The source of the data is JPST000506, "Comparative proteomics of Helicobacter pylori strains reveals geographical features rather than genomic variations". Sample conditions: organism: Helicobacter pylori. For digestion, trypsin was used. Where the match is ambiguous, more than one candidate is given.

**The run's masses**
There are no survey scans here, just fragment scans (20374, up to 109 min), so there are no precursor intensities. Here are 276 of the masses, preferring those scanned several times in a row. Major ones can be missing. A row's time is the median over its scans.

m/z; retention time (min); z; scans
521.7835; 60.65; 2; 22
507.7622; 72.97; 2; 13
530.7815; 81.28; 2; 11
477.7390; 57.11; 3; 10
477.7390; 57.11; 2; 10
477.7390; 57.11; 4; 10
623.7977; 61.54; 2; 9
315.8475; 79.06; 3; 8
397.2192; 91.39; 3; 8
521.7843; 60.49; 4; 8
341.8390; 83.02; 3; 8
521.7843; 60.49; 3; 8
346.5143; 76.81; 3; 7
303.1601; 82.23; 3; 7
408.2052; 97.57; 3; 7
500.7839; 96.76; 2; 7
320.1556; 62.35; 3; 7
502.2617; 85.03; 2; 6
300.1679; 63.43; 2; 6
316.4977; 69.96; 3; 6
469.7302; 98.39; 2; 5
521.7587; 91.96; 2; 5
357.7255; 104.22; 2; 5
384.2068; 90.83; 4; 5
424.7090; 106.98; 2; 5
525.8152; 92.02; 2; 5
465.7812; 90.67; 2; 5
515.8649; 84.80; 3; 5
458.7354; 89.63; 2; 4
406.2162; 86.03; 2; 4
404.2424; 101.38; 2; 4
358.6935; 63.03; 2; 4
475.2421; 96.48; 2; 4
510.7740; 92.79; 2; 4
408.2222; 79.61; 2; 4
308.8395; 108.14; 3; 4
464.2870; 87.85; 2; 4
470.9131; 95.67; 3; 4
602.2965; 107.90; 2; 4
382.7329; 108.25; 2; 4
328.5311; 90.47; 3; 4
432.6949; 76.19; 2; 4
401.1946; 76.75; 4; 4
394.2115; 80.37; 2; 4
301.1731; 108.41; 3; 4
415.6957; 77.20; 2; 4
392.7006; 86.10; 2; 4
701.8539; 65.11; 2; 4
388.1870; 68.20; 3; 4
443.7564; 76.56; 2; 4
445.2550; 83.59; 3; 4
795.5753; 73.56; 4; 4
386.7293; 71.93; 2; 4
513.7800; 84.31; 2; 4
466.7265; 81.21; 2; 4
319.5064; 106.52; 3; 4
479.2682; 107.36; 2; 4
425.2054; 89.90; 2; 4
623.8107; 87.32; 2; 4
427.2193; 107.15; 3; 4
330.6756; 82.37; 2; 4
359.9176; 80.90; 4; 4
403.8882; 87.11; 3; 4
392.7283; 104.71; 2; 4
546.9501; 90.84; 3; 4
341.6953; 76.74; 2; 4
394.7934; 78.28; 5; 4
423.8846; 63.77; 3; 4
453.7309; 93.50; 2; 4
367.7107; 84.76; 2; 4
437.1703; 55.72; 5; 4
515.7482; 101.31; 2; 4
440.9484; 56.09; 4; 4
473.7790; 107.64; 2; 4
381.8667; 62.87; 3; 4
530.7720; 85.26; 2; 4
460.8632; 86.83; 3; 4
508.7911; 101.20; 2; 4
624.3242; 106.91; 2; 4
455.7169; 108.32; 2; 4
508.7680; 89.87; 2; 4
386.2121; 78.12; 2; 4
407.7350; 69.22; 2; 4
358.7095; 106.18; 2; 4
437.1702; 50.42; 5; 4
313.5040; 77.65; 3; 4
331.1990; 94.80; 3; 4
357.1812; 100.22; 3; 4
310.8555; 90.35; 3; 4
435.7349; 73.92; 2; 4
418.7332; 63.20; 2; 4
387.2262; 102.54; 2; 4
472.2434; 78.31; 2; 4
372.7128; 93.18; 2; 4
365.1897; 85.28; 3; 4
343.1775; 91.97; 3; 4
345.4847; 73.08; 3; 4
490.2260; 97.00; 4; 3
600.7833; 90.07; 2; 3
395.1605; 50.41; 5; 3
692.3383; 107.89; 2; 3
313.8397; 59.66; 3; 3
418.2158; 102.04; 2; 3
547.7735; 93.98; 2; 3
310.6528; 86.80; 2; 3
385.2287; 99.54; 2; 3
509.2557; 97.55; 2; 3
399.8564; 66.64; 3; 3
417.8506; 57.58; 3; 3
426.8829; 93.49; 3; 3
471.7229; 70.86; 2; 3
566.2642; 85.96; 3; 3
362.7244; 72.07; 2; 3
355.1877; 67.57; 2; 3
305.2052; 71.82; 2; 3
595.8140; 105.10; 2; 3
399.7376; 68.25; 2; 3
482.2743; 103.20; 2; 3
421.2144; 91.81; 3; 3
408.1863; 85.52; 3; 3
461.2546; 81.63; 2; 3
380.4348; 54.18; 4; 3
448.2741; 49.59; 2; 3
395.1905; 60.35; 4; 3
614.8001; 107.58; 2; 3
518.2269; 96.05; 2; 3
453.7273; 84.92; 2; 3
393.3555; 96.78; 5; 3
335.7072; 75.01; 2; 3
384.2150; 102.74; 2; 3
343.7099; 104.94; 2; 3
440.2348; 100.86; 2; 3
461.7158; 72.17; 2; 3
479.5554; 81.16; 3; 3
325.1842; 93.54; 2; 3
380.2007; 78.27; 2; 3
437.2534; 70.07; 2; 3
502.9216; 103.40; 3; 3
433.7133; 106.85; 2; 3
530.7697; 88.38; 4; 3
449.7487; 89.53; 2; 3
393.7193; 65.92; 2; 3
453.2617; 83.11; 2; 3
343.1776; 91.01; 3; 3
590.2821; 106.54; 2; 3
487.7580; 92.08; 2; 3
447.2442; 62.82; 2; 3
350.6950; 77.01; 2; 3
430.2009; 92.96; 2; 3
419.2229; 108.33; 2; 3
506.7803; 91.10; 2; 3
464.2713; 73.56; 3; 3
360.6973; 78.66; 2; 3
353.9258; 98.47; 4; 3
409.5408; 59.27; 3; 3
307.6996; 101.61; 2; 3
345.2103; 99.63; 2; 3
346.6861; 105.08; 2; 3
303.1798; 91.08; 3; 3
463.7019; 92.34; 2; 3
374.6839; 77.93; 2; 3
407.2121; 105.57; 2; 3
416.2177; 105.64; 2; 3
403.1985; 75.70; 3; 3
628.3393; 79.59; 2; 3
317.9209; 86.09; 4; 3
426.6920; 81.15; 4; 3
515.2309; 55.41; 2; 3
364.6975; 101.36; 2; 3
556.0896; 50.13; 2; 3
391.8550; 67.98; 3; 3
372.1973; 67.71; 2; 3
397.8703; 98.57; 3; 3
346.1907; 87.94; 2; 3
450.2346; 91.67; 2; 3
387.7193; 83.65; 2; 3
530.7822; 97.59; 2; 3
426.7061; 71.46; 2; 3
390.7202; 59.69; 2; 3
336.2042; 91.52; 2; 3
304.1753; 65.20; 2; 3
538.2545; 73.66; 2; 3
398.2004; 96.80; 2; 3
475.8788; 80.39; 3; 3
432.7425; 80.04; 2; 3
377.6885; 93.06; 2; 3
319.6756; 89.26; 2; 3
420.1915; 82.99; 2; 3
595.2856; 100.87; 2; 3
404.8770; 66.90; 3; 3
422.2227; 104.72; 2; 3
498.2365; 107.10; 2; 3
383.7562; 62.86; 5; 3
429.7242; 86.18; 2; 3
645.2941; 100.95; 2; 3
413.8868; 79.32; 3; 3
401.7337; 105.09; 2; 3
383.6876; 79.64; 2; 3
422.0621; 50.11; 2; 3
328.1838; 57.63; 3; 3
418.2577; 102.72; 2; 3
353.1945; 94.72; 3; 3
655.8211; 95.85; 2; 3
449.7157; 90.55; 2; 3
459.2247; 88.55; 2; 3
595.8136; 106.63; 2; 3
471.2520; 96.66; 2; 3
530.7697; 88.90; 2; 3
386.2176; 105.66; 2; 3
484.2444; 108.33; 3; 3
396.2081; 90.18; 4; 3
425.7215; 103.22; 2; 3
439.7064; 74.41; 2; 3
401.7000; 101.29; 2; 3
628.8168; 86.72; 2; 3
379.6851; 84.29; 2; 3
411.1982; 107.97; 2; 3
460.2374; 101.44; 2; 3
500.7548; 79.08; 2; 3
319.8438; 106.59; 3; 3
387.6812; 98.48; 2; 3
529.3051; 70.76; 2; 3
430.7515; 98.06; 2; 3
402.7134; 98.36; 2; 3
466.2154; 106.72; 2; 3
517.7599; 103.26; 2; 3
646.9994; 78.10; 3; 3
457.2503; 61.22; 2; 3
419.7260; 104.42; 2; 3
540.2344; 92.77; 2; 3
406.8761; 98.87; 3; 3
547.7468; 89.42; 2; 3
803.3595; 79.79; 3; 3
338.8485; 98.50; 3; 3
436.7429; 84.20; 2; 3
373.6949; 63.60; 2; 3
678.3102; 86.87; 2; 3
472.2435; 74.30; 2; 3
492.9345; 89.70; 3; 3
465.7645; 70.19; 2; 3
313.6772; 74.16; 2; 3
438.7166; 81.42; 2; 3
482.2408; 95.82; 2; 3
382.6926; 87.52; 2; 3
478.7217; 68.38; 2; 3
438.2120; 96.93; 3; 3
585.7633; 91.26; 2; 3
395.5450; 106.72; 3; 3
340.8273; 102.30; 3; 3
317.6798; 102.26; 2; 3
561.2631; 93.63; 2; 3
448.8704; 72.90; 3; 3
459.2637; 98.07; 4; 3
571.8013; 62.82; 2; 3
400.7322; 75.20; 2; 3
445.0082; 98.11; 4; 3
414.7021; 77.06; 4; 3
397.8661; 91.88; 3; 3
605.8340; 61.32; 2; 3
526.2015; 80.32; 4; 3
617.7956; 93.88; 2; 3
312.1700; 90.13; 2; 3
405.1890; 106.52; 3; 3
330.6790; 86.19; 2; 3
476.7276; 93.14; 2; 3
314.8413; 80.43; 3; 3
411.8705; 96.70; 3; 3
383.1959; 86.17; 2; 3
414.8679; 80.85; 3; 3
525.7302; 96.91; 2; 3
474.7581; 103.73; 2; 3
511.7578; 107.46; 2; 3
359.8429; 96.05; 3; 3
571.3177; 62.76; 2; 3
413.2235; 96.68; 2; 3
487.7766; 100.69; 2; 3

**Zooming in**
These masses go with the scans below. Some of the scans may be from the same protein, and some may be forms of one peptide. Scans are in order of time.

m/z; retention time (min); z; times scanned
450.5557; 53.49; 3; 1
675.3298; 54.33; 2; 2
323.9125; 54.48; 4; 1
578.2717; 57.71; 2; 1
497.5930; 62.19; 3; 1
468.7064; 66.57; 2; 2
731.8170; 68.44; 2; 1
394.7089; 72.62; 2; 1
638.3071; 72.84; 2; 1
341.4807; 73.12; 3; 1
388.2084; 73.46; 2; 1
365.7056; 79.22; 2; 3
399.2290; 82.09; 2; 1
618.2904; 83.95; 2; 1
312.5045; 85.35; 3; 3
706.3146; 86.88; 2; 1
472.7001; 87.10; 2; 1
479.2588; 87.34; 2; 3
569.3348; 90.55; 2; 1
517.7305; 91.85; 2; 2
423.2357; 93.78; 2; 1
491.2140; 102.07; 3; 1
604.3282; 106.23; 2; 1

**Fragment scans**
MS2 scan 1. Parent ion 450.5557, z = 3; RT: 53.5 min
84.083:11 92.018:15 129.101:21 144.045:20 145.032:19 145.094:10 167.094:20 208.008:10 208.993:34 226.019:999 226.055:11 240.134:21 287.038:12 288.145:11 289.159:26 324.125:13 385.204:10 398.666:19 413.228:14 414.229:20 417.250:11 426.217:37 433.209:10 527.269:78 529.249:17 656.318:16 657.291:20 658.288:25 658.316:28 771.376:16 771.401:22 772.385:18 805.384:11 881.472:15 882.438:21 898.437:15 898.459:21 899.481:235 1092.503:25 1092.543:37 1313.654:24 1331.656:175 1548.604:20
Leading candidate: EKH[Carbamidomethyl]ELETHNR (0.40)
Protein: Large ribosomal subunit protein uL6 (rplF, P56034), if the peptide is right
Matched peaks: y2 (289.159); y3 (426.217); y4 (527.269); y5 (656.318); y6^2 (385.204); y7 (898.437); y8 (1092.503); b2-H2O (240.134); b6-H2O (805.384)

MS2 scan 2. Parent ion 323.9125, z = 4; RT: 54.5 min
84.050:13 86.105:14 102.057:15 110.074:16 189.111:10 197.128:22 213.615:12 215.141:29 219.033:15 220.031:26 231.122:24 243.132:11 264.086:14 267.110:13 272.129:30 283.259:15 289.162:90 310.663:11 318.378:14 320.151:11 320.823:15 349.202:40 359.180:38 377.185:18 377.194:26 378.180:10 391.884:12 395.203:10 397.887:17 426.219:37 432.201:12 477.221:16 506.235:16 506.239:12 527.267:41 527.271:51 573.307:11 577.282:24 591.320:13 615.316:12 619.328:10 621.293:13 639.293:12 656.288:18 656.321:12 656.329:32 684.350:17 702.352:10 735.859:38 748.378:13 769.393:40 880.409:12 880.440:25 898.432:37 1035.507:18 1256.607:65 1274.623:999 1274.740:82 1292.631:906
Leading candidate: EKHELETHNR (0.90)
Protein: Large ribosomal subunit protein uL6 (rplF, P56034)
Matched peaks: y2 (289.162); y3 (426.219); y3^2 (213.615); y4 (527.267); y5 (656.321); y6 (769.393); y7 (898.432); y8 (1035.507); b3 (395.203); y5-NH3 (639.293); y5-NH3^2 (320.151); y7-H2O (880.440); b3-H2O (377.194); b3-NH3 (378.180); b4-H2O (506.235); b5-H2O (619.328); a1 (102.057); precursor (1292.631); immonium H (110.074)

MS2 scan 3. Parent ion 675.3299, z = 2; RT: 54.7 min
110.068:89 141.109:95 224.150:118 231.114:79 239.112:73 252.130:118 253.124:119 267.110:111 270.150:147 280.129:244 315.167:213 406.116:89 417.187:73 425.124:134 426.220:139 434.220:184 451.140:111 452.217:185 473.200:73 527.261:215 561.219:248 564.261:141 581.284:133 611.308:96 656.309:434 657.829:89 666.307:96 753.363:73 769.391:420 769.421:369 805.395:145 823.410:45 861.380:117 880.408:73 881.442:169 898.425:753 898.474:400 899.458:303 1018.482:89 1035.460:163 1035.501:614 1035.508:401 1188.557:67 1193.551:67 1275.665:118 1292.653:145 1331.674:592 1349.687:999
Leading candidate: [Carbamidomethyl]-EKHELETHNR (0.30) or EK[Carbamidomethyl]HELETHNR (0.30) or E[Carbamidomethyl]KHELETHNR (0.15)
Localization is not certain.
Protein: Large ribosomal subunit protein uL6 (rplF, P56034), if the peptide is right
Matched peaks under the best match: y3 (426.220); y4 (527.261); y5 (656.309); y6 (769.391); y7 (898.425); y8 (1035.501); b2 (315.167); b3 (452.217); b6 (823.410); y8-NH3 (1018.482); b3-H2O (434.220); b6-H2O (805.395)

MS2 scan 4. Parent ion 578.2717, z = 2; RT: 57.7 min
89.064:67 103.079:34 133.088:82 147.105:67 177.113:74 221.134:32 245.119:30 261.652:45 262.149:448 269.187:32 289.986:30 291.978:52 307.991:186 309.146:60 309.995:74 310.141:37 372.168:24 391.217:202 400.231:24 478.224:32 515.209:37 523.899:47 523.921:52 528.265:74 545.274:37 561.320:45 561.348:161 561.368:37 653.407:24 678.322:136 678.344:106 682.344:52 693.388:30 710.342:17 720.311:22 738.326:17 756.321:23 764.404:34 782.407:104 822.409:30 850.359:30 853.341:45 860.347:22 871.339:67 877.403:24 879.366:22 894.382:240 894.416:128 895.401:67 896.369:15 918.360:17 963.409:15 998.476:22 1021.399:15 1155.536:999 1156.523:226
Leading candidate: KRDYDTDSR (0.95)
Protein: NADPH flavin oxidoreductase (frxA, V5SKV2)
Matched peaks: y2 (262.149); y4 (478.224); y6 (756.321); y7 (871.339); b3 (400.231); b5 (678.322); b7 (894.382); y7-H2O (853.341); b4-H2O (545.274); b8-H2O (963.409); precursor (1155.536)

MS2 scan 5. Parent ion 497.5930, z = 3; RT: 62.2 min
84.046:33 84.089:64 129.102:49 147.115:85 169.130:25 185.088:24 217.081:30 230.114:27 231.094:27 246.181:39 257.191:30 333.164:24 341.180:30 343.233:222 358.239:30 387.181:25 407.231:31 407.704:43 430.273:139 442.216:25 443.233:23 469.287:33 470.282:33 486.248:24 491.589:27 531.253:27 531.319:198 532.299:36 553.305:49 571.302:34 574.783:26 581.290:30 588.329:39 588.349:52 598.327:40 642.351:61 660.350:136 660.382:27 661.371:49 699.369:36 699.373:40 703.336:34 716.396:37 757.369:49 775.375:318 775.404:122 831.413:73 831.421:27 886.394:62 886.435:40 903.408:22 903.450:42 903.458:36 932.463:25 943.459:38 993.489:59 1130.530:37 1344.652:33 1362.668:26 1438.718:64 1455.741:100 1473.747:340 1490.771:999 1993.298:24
Leading candidate: KKTETQDETSPVK (0.99)
Protein: Cag pathogenicity island protein 7 (cag7, A0A2Z5VER1)
Matched peaks: y1 (147.115); y2 (246.181); y3 (343.233); y4 (430.273); y5 (531.319); y6 (660.350); y7 (775.375); y8 (903.450); y12 (1362.668); b2^2 (129.102); b3 (358.239); b5 (588.329); b6 (716.396); b7 (831.421); b9^2 (531.253); b10^2 (574.783); b12 (1344.652); y6-H2O (642.351); y7-H2O (757.369); b5-NH3 (571.302); b6-NH3 (699.369); b7-NH3^2 (407.704); b10-H2O (1130.530); precursor-H2O^3 (491.589); precursor (1490.771)

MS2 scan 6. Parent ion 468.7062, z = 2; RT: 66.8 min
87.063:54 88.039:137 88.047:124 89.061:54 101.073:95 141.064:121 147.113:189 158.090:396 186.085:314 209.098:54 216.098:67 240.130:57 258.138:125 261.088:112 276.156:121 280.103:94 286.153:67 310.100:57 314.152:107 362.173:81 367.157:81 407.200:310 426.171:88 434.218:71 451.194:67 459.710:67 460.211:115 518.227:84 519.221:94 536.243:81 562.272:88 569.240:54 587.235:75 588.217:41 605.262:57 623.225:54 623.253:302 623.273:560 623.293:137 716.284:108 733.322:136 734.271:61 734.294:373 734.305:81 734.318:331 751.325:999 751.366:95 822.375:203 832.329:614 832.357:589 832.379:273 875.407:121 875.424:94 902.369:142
Leading candidate: NAQSEMEK (0.99)
Protein: 4Fe-4S binding protein (porD, G5EAS0)
Matched peaks: y1 (147.113); y2 (276.156); y3 (407.200); y4 (536.243); y5 (623.273); y6 (751.325); y7 (822.375); b2 (186.085); b3 (314.152); y4-H2O (518.227); y4-NH3 (519.221); y5-H2O (605.262); y6-H2O (733.322); y6-NH3 (734.305); y6-H2O^2 (367.157); a2 (158.090); a3 (286.153); precursor-H2O^2 (459.710); internal-QS (216.098)

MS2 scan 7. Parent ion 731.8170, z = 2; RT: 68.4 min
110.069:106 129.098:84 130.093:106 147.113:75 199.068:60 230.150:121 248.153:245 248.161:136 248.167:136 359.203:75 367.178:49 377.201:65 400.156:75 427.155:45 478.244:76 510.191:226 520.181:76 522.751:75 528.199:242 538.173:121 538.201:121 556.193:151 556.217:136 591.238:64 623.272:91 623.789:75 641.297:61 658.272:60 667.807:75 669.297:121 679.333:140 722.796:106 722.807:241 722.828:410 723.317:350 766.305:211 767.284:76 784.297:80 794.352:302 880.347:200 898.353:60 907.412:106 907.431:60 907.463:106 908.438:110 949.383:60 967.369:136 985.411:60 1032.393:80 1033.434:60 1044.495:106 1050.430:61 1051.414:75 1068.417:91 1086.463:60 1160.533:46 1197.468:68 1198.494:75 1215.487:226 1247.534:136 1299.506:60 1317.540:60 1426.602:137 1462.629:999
Leading candidate: ESSDHLDNSTETK (0.99)
Protein: a variant or close relative of Cag pathogenicity island protein 7 (cag7, A0A2Z5VER1)
Matched peaks: y1 (147.113); y2 (248.161); y3 (377.201); y4 (478.244); y6 (679.333); y7 (794.352); y8 (907.431); y9 (1044.495); y9^2 (522.751); y11^2 (623.789); b5 (556.193); b7 (784.297); b8 (898.353); b11 (1215.487); y2-H2O (230.150); b2-H2O (199.068); b7-H2O (766.305); b8-H2O (880.347); b9-H2O (967.369); b10-H2O (1068.417); b11-H2O (1197.468); b12-NH3 (1299.506); precursor-H2O^2 (722.807); precursor-NH3^2 (723.317); precursor (1462.629); internal-SSDH (427.155); immonium H (110.069)

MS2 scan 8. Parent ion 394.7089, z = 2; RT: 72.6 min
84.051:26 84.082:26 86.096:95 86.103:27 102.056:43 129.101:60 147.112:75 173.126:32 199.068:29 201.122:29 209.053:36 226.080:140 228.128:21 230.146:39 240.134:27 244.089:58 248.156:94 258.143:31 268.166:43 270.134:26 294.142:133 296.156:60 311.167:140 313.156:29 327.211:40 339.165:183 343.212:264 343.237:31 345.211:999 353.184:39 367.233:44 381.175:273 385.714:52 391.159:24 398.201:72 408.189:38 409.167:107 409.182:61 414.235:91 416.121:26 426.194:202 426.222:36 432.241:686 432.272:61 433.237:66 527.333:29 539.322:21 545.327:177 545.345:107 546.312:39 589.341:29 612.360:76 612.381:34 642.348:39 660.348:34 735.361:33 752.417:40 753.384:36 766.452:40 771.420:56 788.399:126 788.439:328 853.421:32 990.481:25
Leading candidate: ENLSPTK (0.99)
Protein: Dihydroorotase (EC547_04025, A0AB37V094)
Matched peaks: y1 (147.112); y2 (248.156); y3 (345.211); y4 (432.241); y5 (545.327); b2 (244.089); y1-H2O (129.101); y2-H2O (230.146); y4-H2O (414.235); y6-NH3 (642.348); b2-H2O (226.080); b3-H2O (339.165); b4-H2O (426.194); a1 (102.056); internal-LS-CO (173.126); internal-LS (201.122); immonium L/I (86.096)

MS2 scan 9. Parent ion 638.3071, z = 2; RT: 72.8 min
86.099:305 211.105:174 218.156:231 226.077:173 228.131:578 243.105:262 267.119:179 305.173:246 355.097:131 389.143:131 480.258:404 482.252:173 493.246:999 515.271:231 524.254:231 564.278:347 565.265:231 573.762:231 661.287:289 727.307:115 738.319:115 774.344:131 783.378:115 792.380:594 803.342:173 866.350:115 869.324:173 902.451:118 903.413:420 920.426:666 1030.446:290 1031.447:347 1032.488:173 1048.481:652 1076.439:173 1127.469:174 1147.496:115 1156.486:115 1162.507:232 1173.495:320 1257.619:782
Leading candidate: INQQNNAGMSAK (0.99)
Protein: Phospho-N-acetylmuramoyl-pentapeptide-transferase (mraY, Q9ZLY1)
Matched peaks: y5 (493.246); y6 (564.278); y8 (792.380); y9 (920.426); y10 (1048.481); y11 (1162.507); b2 (228.131); b7 (783.378); y7-NH3 (661.287); y8-H2O (774.344); y9-NH3 (903.413); y10-NH3 (1031.447); b2-NH3 (211.105); immonium L/I (86.099)

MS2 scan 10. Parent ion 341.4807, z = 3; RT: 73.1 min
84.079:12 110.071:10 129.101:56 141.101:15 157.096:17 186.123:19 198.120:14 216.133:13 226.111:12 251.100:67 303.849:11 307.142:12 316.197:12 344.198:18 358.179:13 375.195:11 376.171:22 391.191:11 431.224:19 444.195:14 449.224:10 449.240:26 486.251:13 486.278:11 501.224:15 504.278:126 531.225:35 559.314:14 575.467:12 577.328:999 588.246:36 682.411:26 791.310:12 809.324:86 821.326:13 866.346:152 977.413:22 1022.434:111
Leading candidate: GVDYSH[Carbamidomethyl]C[Carbamidomethyl]K (0.25) or [Carbamidomethyl]-GVDYSHC[Carbamidomethyl]K (0.10)
Localization is not certain.
Protein: 4Fe-4S binding protein (porD, G5EAS0), if the peptide is right
Matched peaks under the best match: y2 (307.142); y3 (501.224); y4 (588.246); y6 (866.346); b2 (157.096); a2 (129.101); precursor (1022.434); immonium K-NH3 (84.079); immonium H (110.071)

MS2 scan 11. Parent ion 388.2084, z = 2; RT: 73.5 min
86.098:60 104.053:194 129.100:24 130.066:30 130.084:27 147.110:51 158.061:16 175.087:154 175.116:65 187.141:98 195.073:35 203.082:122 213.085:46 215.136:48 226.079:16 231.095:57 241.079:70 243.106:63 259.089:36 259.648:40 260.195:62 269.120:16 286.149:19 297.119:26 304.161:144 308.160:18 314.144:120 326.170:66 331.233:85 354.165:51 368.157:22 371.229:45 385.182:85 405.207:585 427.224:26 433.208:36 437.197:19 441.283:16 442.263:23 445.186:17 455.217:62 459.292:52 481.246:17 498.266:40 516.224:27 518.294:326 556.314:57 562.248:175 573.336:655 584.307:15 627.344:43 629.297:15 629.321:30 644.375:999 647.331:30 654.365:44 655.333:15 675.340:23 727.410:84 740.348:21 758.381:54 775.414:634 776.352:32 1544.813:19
Leading candidate: MANQALK (0.99)
Protein: a variant or close relative of Beta-lactamase (HK440_01700, A0AAE7ASJ8)
Matched peaks: y2 (260.195); y3 (331.233); y4 (459.292); y5 (573.336); y6 (644.375); b2 (203.082); b4 (445.186); b5 (516.224); y1-NH3 (130.084); y4-H2O (441.283); y4-NH3 (442.263); y5-NH3 (556.314); y6-NH3 (627.344); a2 (175.087); precursor (775.414); internal-ANQ (314.144); internal-ANQA (385.182); immonium L/I (86.098); immonium M (104.053)

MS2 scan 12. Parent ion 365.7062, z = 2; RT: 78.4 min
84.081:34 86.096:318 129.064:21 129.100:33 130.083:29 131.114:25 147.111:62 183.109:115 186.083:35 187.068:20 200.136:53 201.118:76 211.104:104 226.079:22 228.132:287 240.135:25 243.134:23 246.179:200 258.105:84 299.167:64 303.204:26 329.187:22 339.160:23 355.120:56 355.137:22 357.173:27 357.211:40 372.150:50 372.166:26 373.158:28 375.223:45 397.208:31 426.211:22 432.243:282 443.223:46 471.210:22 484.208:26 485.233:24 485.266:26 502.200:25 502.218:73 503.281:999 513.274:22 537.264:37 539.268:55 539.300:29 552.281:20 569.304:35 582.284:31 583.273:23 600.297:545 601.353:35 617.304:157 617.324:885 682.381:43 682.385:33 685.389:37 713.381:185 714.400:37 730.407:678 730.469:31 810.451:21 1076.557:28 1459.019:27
Leading candidate: LNAGEVK (0.99)
Protein: Dihydroorotase (EC547_04025, A0AB37V094)
Matched peaks: y1 (147.111); y2 (246.179); y3 (375.223); y4 (432.243); y5 (503.281); y6 (617.324); b2 (228.132); b3 (299.167); b5 (485.233); y1-H2O (129.100); y1-NH3 (130.083); y3-H2O (357.211); y5-H2O (485.266); y5-H2O^2 (243.134); y6-NH3 (600.297); b2-NH3 (211.104); b4-NH3 (339.160); a2 (200.136); precursor (730.407); internal-AG (129.064); internal-AGE (258.105); internal-AGEV (357.173); internal-NAGE (372.150); immonium K-NH3 (84.081); immonium L/I (86.096)

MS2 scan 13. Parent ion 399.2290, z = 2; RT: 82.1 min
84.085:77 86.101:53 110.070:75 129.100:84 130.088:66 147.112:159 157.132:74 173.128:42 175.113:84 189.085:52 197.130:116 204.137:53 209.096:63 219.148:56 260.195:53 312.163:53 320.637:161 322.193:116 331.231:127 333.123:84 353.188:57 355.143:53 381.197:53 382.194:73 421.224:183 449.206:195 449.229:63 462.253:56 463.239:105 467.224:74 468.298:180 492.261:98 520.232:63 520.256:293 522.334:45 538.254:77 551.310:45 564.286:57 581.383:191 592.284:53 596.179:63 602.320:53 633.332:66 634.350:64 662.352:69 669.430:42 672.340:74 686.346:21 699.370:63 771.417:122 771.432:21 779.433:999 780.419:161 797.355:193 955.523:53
Leading candidate: ESLHAIK (0.90)
Protein: Pseudaminic acid synthase (pseI, A0AAE7P5X6)
Matched peaks: y1 (147.112); y2 (260.195); y3 (331.231); y4 (468.298); y5 (581.383); b4 (467.224); b5 (538.254); y1-H2O (129.100); y1-NH3 (130.088); b4-H2O (449.206); b5-H2O (520.256); b6-H2O (633.332); a2 (189.085); immonium H (110.070)

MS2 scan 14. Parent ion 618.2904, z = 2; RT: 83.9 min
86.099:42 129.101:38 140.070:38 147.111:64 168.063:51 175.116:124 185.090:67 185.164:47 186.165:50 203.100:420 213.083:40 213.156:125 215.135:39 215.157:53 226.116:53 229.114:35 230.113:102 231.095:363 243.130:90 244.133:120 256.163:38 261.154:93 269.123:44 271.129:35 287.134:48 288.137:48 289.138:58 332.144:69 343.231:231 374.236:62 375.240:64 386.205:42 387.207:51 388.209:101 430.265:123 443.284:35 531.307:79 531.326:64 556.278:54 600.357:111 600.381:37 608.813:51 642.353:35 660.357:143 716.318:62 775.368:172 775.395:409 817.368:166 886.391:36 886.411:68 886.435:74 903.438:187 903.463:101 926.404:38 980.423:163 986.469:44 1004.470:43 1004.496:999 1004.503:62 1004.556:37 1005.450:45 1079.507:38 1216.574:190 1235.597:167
Leading candidate: TETQDETSPVK selected as M+1 (0.99)
Protein: Cag pathogenicity island protein 7 (cag7, A0A2Z5VER1)
Matched peaks: y1 (147.111); y3 (343.231); y4 (430.265); y5 (531.307); y6 (660.357); y7 (775.395); y8 (903.438); y9 (1004.496); b2 (231.095); b3 (332.144); y1-H2O (129.101); y6-H2O (642.353); y8-NH3 (886.411); y9-H2O (986.469); a2 (203.100); internal-SP (185.090); internal-TQ (230.113)

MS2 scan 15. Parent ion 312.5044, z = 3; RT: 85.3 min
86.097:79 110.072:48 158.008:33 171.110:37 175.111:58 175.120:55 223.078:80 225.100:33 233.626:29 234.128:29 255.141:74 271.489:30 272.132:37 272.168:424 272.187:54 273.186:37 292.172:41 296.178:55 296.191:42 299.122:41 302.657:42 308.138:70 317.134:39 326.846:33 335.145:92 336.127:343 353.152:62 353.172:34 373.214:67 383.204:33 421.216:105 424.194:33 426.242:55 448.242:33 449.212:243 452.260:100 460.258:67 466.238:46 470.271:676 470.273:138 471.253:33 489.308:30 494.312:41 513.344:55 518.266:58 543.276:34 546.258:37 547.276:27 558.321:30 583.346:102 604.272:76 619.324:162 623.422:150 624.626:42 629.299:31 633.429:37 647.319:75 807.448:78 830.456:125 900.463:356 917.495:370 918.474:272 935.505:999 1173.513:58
Leading candidate: QSHLPTPR (0.99)
Protein: a variant or close relative of Plasminogen-binding protein PgbA (pgbA, O25249)
Matched peaks: y1 (175.120); y2 (272.168); y3 (373.214); y4 (470.271); y5 (583.346); y7 (807.448); b3 (353.152); b4 (466.238); b4^2 (233.626); y2-NH3 (255.141); y4-H2O (452.260); b3-H2O (335.145); b3-NH3 (336.127); b4-NH3 (449.212); b5-NH3 (546.258); b6-NH3 (647.319); precursor (935.505); immonium L/I (86.097); immonium H (110.072)

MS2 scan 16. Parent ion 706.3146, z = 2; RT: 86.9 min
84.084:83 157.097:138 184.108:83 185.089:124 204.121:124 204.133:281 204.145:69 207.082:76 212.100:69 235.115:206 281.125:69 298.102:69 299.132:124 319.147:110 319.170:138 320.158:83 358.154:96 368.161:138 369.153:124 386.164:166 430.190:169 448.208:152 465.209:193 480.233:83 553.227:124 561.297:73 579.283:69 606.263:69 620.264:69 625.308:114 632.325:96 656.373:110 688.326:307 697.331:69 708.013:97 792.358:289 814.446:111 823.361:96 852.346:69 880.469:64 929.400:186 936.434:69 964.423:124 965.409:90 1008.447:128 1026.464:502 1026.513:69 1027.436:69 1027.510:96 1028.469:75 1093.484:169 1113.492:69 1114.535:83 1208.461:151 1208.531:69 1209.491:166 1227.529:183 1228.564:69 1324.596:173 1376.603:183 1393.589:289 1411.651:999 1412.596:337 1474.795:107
Leading candidate: SPNSPHC[Carbamidomethyl]AIES[Formyl]GK (0.90)
Protein: a variant or close relative of GMP synthase [glutamine-hydrolyzing] (guaA, A0A518YEC5)
Matched peaks: y2 (204.133); y4 (448.208); y5 (561.297); y6 (632.325); y7 (792.358); y8 (929.400); y8^2 (465.209); y9 (1026.464); y10 (1113.492); y11 (1227.529); y12 (1324.596); b2 (185.089); b3 (299.132); b4 (386.164); b6 (620.264); b9 (964.423); b10 (1093.484); y4-H2O (430.190); y9-H2O (1008.447); b3-H2O (281.125); b4-H2O (368.161); a2 (157.097); a9 (936.434)

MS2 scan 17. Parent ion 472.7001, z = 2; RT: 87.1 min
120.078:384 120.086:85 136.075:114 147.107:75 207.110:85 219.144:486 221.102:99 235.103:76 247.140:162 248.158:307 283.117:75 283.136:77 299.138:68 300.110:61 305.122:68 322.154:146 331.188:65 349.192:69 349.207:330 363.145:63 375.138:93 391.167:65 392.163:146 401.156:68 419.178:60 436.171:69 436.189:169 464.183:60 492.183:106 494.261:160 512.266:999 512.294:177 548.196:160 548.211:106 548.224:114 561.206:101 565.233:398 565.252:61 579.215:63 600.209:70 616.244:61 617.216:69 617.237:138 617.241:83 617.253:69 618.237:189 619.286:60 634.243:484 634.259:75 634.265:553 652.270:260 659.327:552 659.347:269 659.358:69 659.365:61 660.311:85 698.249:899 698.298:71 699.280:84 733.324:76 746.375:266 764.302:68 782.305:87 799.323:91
Leading candidate: FVSEC[Carbamidomethyl]M[Oxidation]R (0.75)
Protein: a variant or close relative of Phosphoglucosamine mutase (glmM, P25177), if the peptide is right
Matched peaks: y2 (322.154); y5 (698.249); b2 (247.140); y2-NH3 (305.122); y5-CH4SO (634.259); precursor-NH3^2 (464.183); immonium F (120.078)

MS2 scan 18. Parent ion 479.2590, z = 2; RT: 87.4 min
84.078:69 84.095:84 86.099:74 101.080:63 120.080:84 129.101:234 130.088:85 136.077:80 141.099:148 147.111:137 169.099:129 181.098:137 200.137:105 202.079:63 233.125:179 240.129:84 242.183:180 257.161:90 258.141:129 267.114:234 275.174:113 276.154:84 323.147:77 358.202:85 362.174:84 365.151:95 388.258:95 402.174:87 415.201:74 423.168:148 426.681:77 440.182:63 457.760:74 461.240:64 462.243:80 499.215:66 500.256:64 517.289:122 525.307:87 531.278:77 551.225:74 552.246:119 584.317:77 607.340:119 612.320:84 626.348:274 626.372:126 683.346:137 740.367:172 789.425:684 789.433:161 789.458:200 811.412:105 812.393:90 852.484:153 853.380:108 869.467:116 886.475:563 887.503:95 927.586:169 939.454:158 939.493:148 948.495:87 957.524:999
Leading candidate: APYTHLQK (0.99)
Protein: Anthranilate phosphoribosyltransferase (trpD, A0AB36KD04)
Matched peaks: y1 (147.111); y2 (275.174); y3 (388.258); y4 (525.307); y5 (626.372); y6 (789.425); y7 (886.475); b2 (169.099); b6 (683.346); b7 (811.412); y1-H2O (129.101); y1-NH3 (130.088); y2-H2O (257.161); y2-NH3 (258.141); y7-NH3 (869.467); b4-H2O (415.201); b5-H2O (552.246); internal-PYT (362.174); immonium L/I (86.099); immonium Y (136.077)

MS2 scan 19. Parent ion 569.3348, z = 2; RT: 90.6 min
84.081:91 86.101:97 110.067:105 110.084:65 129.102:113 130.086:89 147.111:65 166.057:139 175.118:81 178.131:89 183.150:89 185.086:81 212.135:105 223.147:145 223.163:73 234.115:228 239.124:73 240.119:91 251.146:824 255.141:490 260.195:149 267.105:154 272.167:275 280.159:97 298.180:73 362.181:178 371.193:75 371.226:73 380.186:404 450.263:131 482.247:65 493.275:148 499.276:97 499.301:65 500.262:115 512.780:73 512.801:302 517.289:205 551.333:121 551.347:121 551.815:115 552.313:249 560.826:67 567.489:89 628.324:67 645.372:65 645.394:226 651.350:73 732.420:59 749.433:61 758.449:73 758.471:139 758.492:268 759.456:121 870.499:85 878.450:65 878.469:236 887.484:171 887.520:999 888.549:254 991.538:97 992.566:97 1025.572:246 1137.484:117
Leading candidate: LHEIKQELK (0.99)
Protein: RNA-binding protein KhpB N-terminal domain-containing protein (HPATCC43504_01599, A0AAD1G4L4)
Matched peaks: y1 (147.111); y2 (260.195); y4 (517.289); y5 (645.394); y6 (758.471); y7 (887.520); y8^2 (512.801); b2 (251.146); b3 (380.186); b4 (493.275); b6 (749.433); b7 (878.469); b8 (991.538); y1-H2O (129.102); y1-NH3 (130.086); y3-H2O (371.226); y4-H2O (499.276); y4-NH3 (500.262); y7-NH3 (870.499); b3-H2O (362.181); precursor-NH3^2 (560.826); internal-HE (267.105); immonium K-NH3 (84.081)

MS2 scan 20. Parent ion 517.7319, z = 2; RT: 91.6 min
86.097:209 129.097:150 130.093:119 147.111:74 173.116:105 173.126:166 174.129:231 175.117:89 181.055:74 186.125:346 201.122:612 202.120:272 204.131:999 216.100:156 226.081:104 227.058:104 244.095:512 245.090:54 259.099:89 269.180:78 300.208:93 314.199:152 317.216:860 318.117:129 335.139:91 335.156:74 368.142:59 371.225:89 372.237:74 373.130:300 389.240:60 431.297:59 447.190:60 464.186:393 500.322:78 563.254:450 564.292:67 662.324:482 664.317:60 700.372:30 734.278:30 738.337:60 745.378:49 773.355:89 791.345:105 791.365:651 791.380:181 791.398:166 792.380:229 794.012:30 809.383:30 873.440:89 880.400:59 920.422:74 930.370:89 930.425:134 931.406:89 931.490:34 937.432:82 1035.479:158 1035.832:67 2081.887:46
Leading candidate: NEEVVEC[Carbamidomethyl]R (0.99)
Protein: a variant or close relative of Dihydroorotase (EC547_04025, A0AB37V094)
Matched peaks: y1 (175.117); y2 (335.156); y3 (464.186); y4 (563.254); y5 (662.324); y6 (791.365); y7 (920.422); b2 (244.095); b3 (373.130); y2-NH3 (318.117); y6-H2O (773.355); b2-H2O (226.081); a2 (216.100)

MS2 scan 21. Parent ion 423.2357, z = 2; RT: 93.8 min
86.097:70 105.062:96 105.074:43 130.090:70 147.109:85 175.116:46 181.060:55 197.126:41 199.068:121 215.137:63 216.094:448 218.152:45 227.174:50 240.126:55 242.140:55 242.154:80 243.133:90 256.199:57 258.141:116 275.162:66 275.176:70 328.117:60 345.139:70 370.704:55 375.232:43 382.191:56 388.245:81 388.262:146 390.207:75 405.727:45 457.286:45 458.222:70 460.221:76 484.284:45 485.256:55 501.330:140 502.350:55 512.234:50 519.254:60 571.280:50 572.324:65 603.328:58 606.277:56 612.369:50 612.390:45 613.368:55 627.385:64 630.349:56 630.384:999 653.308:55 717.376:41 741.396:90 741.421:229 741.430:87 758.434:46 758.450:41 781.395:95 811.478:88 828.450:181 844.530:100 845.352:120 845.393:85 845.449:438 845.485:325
Leading candidate: SQELIQK (0.65) or SQEILQK (0.35)
The I/L forms fit the peaks equally well.
Protein: HAD-IA family hydrolase (HGK51_02910, A0ABD7CCS7)
Matched peaks under the best match: y2 (275.176); y3 (388.262); y4 (501.330); y5 (630.384); y6 (758.434); b2 (216.094); b3 (345.139); b4 (458.222); y2-NH3 (258.141); y5-H2O (612.369); y6-NH3 (741.421); b2-NH3 (199.068); b3-NH3 (328.117); internal-EL-CO (215.137); internal-LI (227.174); internal-EL (243.133); immonium L/I (86.097)

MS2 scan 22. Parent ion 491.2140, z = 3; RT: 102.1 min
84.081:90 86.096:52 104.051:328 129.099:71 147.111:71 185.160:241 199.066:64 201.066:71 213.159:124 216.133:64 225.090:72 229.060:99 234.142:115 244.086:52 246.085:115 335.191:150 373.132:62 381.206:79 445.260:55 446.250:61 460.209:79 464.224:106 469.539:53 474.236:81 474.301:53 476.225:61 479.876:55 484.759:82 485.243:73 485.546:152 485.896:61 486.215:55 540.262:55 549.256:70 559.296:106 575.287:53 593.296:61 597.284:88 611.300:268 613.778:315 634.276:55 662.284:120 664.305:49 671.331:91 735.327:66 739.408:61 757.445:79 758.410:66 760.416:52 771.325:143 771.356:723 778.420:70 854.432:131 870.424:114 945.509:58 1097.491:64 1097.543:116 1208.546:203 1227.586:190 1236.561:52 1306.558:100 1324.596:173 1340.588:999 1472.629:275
Leading candidate: MNEENDKFETSK (0.99)
Protein: Cag pathogenicity island protein 7 (cag7, A0A2Z5VER1)
Matched peaks: y1 (147.111); y2 (234.142); y3 (335.191); y4 (464.224); y5 (611.300); y6 (739.408); y7 (854.432); y9 (1097.491); y9^2 (549.256); y10^2 (613.778); y11 (1340.588); b2 (246.085); y2-H2O (216.133); y5-H2O (593.296); y8-NH3^2 (476.225); y9-H2O^2 (540.262); y10-H2O (1208.546); y11-NH3^2 (662.284); b2-NH3 (229.060); precursor-NH3^3 (485.546); internal-NEE (373.132); immonium K-NH3 (84.081); immonium M (104.051)

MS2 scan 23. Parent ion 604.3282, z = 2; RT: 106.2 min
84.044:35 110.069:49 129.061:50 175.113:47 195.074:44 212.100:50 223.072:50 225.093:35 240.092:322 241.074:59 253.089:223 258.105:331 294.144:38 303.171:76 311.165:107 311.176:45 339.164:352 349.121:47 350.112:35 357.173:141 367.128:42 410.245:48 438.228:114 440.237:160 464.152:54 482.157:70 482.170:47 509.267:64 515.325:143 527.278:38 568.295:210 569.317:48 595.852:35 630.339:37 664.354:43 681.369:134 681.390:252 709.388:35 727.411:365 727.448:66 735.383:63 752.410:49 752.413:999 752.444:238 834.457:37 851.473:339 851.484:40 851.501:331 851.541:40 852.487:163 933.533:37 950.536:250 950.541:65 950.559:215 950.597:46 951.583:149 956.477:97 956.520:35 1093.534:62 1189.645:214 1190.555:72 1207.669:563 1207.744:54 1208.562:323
Leading candidate: EQVVALQHQR (0.99)
Protein: a variant or close relative of NADPH flavin oxidoreductase (frxA, V5SKV2)
Matched peaks: y3 (440.237); y4 (568.295); y5 (681.369); y6 (752.413); y7 (851.484); y8 (950.559); b2 (258.105); b3 (357.173); b5 (527.278); y5-NH3 (664.354); y6-NH3 (735.383); y7-NH3 (834.457); y8-NH3 (933.533); b3-H2O (339.164); b4-H2O (438.228); b5-H2O (509.267); immonium E-H2O (84.044); immonium H (110.069)

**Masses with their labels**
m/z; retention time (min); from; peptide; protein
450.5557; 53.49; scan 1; EKH[Carbamidomethyl]ELETHNR (only a guess); rplF, if the peptide is right
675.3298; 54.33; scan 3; [Carbamidomethyl]-EKHELETHNR (only a guess); rplF, if the peptide is right
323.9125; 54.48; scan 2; EKHELETHNR; rplF
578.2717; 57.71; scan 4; KRDYDTDSR; frxA
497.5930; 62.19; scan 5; KKTETQDETSPVK; cag7
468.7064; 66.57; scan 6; NAQSEMEK; porD
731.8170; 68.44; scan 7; ESSDHLDNSTETK; a variant or close relative of cag7
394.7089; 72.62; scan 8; ENLSPTK; Dihydroorotase (A0AB37V094)
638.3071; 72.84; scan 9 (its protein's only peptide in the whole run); INQQNNAGMSAK; mraY (rests on one peptide)
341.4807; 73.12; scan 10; GVDYSH[Carbamidomethyl]C[Carbamidomethyl]K (only a guess); porD, if the peptide is right
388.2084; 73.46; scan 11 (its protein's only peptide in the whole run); MANQALK; a variant or close relative of Beta-lactamase (A0AAE7ASJ8) (rests on one peptide)
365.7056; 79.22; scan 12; LNAGEVK; Dihydroorotase (A0AB37V094)
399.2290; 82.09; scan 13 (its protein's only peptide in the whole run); ESLHAIK; pseI (rests on one peptide)
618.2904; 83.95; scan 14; TETQDETSPVK selected as M+1; cag7
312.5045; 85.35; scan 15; QSHLPTPR; a variant or close relative of pgbA
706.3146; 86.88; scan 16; SPNSPHC[Carbamidomethyl]AIES[Formyl]GK; a variant or close relative of guaA
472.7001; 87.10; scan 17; FVSEC[Carbamidomethyl]M[Oxidation]R (uncertain); a variant or close relative of glmM, if the peptide is right
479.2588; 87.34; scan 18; APYTHLQK; trpD
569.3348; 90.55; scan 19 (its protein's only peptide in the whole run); LHEIKQELK; RNA-binding protein KhpB N-terminal domain-containing protein (A0AAD1G4L4) (rests on one peptide)
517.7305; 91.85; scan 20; NEEVVEC[Carbamidomethyl]R; a variant or close relative of Dihydroorotase (A0AB37V094)
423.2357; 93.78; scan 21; SQELIQK (I or L uncertain); HAD-IA family hydrolase (A0ABD7CCS7)
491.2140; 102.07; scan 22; MNEENDKFETSK; cag7
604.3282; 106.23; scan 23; EQVVALQHQR; a variant or close relative of frxA

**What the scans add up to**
- Scans 4 and 23: 2 peptides of NADPH flavin oxidoreductase (frxA, V5SKV2) or of its close relatives.
- Scans 5, 7, 14 and 22: 4 peptides of Cag pathogenicity island protein 7 (cag7, A0A2Z5VER1) or of its close relatives.
- Scans 8, 12 and 20: 3 peptides of Dihydroorotase (EC547_04025, A0AB37V094) or of its close relatives.